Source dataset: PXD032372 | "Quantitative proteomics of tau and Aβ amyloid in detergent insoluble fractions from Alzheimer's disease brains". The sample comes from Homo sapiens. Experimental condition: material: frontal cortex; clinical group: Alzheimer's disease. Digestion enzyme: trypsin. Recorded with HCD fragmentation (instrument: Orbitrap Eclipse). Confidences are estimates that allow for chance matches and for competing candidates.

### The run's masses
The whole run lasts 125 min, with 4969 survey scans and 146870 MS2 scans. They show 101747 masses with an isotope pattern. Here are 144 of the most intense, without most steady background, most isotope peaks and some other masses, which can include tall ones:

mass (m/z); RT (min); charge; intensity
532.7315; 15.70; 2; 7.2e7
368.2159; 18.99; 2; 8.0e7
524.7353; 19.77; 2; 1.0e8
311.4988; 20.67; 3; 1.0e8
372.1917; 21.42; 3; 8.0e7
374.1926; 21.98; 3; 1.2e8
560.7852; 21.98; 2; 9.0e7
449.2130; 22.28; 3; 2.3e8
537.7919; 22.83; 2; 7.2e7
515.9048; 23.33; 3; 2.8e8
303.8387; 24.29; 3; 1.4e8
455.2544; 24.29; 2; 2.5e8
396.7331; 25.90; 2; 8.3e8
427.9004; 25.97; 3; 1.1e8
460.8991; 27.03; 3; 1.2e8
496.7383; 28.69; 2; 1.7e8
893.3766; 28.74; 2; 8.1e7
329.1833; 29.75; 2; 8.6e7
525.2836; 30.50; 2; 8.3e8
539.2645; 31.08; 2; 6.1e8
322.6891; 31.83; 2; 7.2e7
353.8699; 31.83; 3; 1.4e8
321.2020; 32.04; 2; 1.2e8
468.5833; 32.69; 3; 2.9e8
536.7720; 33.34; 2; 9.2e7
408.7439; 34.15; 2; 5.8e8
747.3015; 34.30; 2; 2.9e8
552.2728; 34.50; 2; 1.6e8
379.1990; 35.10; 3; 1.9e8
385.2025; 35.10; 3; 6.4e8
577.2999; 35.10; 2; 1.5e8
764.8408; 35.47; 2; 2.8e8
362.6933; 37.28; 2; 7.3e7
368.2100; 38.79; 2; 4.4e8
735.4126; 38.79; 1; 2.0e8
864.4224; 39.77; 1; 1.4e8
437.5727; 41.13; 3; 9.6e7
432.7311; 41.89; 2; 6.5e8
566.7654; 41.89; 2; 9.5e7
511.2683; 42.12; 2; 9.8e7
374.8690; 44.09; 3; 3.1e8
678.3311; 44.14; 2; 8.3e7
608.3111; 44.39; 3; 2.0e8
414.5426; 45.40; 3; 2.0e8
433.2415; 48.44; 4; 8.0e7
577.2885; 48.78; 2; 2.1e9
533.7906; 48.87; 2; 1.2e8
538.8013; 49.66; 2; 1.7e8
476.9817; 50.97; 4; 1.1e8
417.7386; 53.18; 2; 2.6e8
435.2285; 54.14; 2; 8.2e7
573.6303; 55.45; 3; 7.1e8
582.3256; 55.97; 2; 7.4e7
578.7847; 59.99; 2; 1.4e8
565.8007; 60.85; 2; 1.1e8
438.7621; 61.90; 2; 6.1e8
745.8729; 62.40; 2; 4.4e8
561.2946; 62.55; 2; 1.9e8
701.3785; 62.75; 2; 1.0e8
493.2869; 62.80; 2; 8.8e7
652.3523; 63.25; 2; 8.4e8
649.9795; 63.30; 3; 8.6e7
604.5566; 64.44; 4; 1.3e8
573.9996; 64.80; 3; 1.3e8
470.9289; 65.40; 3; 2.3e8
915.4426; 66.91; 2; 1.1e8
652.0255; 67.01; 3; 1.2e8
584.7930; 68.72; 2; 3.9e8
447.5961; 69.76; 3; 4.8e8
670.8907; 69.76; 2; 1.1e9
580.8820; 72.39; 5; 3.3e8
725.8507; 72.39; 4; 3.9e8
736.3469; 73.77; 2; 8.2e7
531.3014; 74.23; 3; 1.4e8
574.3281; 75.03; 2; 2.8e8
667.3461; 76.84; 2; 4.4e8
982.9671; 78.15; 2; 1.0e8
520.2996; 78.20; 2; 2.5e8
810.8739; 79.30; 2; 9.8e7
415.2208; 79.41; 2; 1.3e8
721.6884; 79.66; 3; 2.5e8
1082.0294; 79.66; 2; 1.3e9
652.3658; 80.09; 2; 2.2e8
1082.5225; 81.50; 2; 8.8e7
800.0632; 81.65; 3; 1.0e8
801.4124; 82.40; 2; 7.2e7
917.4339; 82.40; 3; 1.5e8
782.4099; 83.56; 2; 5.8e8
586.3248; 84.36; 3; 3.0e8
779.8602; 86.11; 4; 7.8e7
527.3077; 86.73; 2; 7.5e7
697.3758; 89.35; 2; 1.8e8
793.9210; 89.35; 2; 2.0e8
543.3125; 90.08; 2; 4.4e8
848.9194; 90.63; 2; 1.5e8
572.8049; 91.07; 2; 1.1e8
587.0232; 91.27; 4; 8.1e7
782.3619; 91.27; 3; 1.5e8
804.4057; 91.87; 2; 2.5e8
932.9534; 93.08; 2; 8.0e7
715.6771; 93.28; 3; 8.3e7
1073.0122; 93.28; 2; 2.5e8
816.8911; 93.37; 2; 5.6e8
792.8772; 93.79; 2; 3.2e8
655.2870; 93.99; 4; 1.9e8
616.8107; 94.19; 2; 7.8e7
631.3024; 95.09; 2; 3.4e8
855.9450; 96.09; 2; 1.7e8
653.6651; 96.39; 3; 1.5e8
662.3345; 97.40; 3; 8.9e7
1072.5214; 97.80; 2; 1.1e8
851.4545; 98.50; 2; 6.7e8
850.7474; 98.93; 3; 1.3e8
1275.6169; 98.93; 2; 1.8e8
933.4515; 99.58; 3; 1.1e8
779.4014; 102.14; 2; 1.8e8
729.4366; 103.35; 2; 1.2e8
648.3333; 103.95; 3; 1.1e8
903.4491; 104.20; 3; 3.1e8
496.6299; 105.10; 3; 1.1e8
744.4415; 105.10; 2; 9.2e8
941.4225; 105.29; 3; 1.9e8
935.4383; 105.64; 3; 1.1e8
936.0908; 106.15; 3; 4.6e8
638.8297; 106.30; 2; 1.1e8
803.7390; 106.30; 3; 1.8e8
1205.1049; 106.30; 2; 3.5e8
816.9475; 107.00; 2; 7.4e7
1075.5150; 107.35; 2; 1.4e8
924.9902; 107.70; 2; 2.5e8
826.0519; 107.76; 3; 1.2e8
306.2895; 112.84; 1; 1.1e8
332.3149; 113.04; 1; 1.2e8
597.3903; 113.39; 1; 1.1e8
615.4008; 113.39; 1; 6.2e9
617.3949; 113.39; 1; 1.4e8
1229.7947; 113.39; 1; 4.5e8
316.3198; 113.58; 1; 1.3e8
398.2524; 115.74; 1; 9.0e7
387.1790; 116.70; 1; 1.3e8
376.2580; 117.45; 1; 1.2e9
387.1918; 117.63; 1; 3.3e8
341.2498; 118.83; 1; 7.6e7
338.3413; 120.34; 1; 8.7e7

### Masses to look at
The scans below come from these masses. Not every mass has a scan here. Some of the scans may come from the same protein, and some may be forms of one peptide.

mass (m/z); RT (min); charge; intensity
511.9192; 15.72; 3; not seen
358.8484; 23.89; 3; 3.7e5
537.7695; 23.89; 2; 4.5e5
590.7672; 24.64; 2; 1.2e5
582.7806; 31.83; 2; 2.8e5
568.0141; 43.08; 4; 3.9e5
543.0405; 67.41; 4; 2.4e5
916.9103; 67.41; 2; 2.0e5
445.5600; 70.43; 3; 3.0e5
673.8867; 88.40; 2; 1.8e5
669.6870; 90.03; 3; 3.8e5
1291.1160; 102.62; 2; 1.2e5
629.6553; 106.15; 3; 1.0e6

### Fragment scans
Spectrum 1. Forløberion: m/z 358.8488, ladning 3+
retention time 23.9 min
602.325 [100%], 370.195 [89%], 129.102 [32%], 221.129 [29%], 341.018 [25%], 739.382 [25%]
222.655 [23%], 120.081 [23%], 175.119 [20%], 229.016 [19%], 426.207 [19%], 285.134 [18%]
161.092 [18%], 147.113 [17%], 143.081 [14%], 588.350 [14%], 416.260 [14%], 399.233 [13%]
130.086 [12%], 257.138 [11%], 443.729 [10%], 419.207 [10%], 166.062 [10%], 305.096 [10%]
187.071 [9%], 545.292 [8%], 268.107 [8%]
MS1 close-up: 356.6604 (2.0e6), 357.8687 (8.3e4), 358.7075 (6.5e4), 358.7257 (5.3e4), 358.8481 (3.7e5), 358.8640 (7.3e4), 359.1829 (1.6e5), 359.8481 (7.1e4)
Possible identities:
- STFHGEQLR (high)
Peaks accounted for: 175.119 = y1; 416.260 = y3; 602.325 = y5; 739.382 = y6; 370.195 = y6^2; 443.729 = y7^2; 399.233 = y3-NH3; 161.092 = a2; 187.071 = GE internal; 257.138 = FH-CO internal; 285.134 = FH internal; 120.081 = immonium F

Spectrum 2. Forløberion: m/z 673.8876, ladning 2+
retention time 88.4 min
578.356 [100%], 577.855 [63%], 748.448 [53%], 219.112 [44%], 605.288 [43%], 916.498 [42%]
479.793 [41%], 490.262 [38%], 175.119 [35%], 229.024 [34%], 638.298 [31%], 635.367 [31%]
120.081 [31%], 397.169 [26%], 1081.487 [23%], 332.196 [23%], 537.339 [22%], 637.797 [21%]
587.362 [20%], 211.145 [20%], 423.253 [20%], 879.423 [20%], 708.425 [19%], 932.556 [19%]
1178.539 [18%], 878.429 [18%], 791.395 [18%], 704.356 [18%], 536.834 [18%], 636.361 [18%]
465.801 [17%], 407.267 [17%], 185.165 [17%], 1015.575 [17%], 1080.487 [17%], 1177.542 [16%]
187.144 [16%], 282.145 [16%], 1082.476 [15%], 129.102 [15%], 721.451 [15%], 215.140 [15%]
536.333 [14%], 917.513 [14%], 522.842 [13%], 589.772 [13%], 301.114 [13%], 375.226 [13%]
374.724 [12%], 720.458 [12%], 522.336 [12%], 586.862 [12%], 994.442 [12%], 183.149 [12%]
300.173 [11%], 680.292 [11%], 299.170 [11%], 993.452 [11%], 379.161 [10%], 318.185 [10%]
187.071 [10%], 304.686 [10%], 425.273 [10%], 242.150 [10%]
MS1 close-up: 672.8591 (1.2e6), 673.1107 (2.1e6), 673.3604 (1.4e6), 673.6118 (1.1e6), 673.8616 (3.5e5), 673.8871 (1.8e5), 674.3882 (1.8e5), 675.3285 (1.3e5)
Possible identities:
- FALVGEALSVAAAK (low)
Peaks accounted for: 916.498 = y10; 1015.575 = y11; 219.112 = b2; 332.196 = b3; 129.102 = y1-H2O; 120.081 = immonium F
Probably co-isolated: LRVEHLPLLTIEPPSDSSVDLSDR/4 at m/z 672.86, with 175.119 = y1; 490.262 = y4; 605.288 = y5; 635.367 = b5; 704.356 = y6; 748.448 = b6; 791.395 = y7; 993.452 = y9; 1080.487 = y10

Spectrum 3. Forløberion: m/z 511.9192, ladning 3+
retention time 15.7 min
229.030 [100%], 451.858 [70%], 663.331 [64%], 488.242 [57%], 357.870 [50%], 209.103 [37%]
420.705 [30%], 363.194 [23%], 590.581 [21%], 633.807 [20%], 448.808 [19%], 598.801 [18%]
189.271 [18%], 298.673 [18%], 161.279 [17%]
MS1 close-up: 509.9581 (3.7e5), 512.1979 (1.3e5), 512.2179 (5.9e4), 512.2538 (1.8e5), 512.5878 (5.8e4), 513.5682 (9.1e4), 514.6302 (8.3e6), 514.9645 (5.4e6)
Possible identities:
- AHELKDDEHQRR (fairly high)
Peaks accounted for: 298.673 = y4^2; 363.194 = y5^2; 420.705 = y6^2; 598.801 = y9^2; 663.331 = y10^2; 488.242 = y11^3; 209.103 = b2

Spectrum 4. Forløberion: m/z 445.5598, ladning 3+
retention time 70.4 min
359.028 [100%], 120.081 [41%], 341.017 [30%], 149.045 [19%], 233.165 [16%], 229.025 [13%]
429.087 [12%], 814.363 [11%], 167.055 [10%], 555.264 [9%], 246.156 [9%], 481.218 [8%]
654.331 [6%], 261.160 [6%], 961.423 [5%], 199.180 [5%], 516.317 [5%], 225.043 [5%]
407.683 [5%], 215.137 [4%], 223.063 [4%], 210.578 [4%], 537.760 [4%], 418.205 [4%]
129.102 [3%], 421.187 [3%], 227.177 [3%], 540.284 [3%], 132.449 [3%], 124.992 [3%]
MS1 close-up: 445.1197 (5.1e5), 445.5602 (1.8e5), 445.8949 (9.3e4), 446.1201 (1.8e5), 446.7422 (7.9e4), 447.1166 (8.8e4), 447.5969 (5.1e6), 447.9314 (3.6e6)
Possible identities:
- FLLFC[+57.0215]VHGDAR (high)
Peaks accounted for: 246.156 = y2; 418.205 = y4; 555.264 = y5; 654.331 = y6; 814.363 = y7; 407.683 = y7^2; 961.423 = y8; 481.218 = y8^2; 537.760 = y9^2; 261.160 = b2; 233.165 = a2; 421.187 = LFC[+57.0215] internal; 120.081 = immonium F

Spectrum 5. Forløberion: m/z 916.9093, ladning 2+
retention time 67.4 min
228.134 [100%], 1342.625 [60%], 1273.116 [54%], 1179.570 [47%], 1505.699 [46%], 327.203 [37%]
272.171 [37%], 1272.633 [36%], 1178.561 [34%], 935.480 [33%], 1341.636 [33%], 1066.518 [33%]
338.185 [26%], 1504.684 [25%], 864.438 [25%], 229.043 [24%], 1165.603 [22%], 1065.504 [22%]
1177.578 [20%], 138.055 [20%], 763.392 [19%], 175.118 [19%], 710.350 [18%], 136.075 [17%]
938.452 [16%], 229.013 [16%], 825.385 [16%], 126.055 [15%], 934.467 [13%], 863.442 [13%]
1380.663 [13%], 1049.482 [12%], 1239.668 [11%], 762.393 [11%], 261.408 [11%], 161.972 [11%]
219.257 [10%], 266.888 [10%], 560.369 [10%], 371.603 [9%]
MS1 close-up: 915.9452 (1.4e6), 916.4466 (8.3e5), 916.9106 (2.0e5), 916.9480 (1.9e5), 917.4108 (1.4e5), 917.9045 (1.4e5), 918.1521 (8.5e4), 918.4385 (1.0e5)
Possible identities:
- EYC[+57.0215]NTVQLDSGIDYR (high)
Peaks accounted for: 175.118 = y1; 338.185 = y2; 710.350 = y6; 825.385 = y7; 938.452 = y8; 1066.518 = y9; 1165.603 = y10; 1380.663 = y12; 1049.482 = y9-NH3; 136.075 = immonium Y

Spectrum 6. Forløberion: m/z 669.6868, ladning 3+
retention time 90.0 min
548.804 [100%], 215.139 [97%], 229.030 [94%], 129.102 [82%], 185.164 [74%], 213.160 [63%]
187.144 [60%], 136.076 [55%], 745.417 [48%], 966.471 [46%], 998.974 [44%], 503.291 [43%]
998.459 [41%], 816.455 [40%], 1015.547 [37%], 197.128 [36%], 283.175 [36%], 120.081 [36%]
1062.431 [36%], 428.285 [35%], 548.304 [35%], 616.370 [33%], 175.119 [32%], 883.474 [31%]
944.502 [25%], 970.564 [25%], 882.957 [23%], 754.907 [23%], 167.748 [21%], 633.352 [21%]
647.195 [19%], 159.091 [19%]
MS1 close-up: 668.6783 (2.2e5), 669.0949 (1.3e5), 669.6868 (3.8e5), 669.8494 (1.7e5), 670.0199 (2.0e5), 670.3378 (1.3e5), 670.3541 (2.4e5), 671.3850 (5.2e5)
Possible identities:
- EIEQELHLAQAEIQSLR (high)
Peaks accounted for: 175.119 = y1; 503.291 = y4; 616.370 = y5; 745.417 = y6; 816.455 = y7; 944.502 = y8; 1015.547 = y9; 633.352 = y11^2; 882.957 = y15^2; 215.139 = a2

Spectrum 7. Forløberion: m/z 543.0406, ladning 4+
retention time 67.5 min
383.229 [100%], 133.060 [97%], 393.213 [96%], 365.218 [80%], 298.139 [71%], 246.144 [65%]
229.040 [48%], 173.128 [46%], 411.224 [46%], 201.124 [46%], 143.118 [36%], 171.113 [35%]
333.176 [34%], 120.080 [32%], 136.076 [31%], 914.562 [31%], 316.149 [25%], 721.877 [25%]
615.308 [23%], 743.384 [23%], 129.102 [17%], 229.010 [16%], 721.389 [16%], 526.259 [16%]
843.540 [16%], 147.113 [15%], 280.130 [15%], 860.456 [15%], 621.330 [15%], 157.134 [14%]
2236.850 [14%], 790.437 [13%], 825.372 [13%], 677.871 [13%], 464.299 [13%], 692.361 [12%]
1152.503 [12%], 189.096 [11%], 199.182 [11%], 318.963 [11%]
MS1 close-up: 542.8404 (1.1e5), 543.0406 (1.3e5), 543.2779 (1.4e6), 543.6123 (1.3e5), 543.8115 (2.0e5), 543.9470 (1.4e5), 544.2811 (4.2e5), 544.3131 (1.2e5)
Possible identities:
- SLREEISLLEHEKESELK (fairly high)
Peaks accounted for: 147.113 = y1; 621.330 = y10^2; 677.871 = y11^2; 721.389 = y12^2; 201.124 = b2; 615.308 = b5; 129.102 = y1-H2O; 173.128 = a2

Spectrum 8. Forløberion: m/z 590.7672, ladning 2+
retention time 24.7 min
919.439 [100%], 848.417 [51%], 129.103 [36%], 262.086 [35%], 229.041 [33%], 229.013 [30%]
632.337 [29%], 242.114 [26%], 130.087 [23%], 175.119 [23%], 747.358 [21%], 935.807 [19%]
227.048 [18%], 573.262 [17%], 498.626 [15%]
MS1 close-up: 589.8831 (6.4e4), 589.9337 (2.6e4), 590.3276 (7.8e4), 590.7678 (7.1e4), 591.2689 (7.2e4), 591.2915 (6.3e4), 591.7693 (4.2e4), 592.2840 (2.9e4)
Possible identities:
- TC[+57.0215]ATDTENIR (high)
Peaks accounted for: 175.119 = y1; 632.337 = y5; 747.358 = y6; 848.417 = y7; 919.439 = y8; 262.086 = b2

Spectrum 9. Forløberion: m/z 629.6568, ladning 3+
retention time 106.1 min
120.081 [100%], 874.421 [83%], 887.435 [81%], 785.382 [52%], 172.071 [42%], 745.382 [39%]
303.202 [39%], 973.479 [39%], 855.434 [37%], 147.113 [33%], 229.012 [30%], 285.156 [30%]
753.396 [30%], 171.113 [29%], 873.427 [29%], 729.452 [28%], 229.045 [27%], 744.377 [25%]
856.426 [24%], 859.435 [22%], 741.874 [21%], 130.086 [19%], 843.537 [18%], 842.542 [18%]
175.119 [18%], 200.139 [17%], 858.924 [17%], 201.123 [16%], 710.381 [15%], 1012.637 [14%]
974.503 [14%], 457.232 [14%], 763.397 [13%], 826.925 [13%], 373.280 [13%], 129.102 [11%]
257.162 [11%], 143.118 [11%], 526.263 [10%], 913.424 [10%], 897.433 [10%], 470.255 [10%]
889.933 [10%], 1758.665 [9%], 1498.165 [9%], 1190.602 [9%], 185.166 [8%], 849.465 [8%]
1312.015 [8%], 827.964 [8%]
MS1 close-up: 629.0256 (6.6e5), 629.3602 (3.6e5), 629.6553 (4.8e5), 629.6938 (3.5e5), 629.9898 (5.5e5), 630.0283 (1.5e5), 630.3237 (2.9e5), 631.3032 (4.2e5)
Possible identities:
- LGFSEVELVQM[+15.9949]VVDGVK with a sodium ion in place of a proton (+21.982 Da) (unlocalised) (low)
Peaks accounted for: 147.113 = y1; 303.202 = y3; 785.382 = y7; 913.424 = y8; 457.232 = y8^2; 741.874 = y13^2; 858.924 = y15^2; 887.435 = y16^2; 171.113 = b2; 974.503 = b9; 129.102 = y1-H2O; 130.086 = y1-NH3; 826.925 = y15-CH4SO^2; 855.434 = y16-CH4SO^2; 143.118 = a2; 120.081 = immonium F

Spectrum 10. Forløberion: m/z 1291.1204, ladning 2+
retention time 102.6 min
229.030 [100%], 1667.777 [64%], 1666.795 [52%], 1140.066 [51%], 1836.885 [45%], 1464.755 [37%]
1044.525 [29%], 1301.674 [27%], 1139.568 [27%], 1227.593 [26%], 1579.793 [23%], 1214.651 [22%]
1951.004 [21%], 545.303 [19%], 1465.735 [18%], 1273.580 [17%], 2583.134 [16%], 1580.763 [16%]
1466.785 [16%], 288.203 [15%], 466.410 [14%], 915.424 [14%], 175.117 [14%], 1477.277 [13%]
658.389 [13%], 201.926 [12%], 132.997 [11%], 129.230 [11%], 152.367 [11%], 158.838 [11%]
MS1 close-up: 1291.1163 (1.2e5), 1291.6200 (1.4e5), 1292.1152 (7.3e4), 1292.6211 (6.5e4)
Possible identities:
- SSEPSGSLGLSDYSGLQEELQELR (fairly high)
Peaks accounted for: 175.117 = y1; 288.203 = y2; 545.303 = y4; 658.389 = y5; 1044.525 = y8; 1214.651 = y10; 1301.674 = y11; 1464.755 = y12; 1666.795 = y14; 1836.885 = y16; 1139.568 = y21^2; 915.424 = b10; 1140.066 = y21^2+i

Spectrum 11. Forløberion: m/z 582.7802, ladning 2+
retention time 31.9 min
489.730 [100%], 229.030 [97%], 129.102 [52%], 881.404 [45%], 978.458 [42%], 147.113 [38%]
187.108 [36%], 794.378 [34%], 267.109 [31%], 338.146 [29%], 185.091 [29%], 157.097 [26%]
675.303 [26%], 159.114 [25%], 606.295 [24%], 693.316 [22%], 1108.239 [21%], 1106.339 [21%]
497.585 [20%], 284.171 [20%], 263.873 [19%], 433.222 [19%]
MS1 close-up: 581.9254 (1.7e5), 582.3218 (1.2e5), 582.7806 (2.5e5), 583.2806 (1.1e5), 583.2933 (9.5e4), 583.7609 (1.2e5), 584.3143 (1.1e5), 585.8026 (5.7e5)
Possible identities:
- VSPSTSDLAC[+57.0215]K (high)
Peaks accounted for: 147.113 = y1; 606.295 = y5; 693.316 = y6; 794.378 = y7; 881.404 = y8; 978.458 = y9; 489.730 = y9^2; 187.108 = b2; 129.102 = y1-H2O; 675.303 = y6-H2O; 159.114 = a2; 157.097 = SP-CO internal; 185.091 = SP internal

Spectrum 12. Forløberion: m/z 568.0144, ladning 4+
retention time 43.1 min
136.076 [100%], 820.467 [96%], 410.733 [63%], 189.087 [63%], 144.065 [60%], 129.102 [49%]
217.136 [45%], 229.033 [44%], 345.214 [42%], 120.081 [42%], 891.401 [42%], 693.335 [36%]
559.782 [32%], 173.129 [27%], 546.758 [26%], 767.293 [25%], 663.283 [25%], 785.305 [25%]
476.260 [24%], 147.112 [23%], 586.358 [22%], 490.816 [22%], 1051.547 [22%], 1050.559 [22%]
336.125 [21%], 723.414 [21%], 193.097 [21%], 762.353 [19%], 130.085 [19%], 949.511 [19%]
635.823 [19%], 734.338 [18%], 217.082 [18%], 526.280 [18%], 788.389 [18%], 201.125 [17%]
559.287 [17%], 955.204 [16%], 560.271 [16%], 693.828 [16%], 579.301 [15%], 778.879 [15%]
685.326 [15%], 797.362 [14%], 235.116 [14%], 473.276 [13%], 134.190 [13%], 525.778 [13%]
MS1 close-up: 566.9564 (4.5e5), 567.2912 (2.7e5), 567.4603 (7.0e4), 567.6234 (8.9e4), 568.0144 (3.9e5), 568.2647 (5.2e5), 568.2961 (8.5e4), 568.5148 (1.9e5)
Possible identities:
- DTENHTSVDGYTEPHIQPTK (high)
Peaks accounted for: 147.112 = y1; 345.214 = y3; 473.276 = y4; 586.358 = y5; 723.414 = y6; 820.467 = y7; 410.733 = y7^2; 949.511 = y8; 1050.559 = y9; 525.778 = y9^2; 635.823 = y11^2; 693.335 = y12^2; 217.082 = b2; 785.305 = b7; 129.102 = y1-H2O; 130.085 = y1-NH3; 767.293 = b7-H2O; 189.087 = a2; 476.260 = PHIQ internal; 136.076 = immonium Y

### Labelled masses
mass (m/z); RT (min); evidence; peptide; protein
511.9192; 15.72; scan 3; AHELKDDEHQRR; AFG1L
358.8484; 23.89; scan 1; STFHGEQLR; MARK1
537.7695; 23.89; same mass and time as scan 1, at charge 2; STFHGEQLR; MARK1
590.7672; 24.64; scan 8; TC[+57.0215]ATDTENIR; GNA11 (or a close relative)
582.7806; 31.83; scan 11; VSPSTSDLAC[+57.0215]K; UNC5A
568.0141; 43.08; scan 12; DTENHTSVDGYTEPHIQPTK; MARK1
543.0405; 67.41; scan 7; SLREEISLLEHEKESELK; CCDC136
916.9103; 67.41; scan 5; EYC[+57.0215]NTVQLDSGIDYR; AFG1L
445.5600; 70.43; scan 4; FLLFC[+57.0215]VHGDAR; MARK1
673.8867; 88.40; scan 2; FALVGEALSVAAAK (uncertain); UNC5A, if the peptide is right
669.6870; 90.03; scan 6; EIEQELHLAQAEIQSLR; CCDC136
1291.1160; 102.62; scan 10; SSEPSGSLGLSDYSGLQEELQELR; CCDC136
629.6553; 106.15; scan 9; LGFSEVELVQM[+15.9949]VVDGVK, carrying a sodium ion in place of a proton (+21.982 Da) at an undetermined site (only a guess); CKB, if the peptide is right

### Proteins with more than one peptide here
- Scans 1, 4 and 12: 3 peptides of Serine/threonine-protein kinase MARK1 (MARK1, Q9P0L2). These scans cover residues 14-33, 612-620 and 738-748 of its 795 residues.
- Scans 3 and 5: 2 peptides of AFG1-like ATPase (AFG1L, Q8WV93). These scans cover residues 85-96 and 270-284 of its 481 residues.
- Scans 6, 7 and 10: 3 peptides of Coiled-coil domain-containing protein 136 (CCDC136, Q96JN2). These scans cover residues 120-154 and 207-230 of its 1154 residues.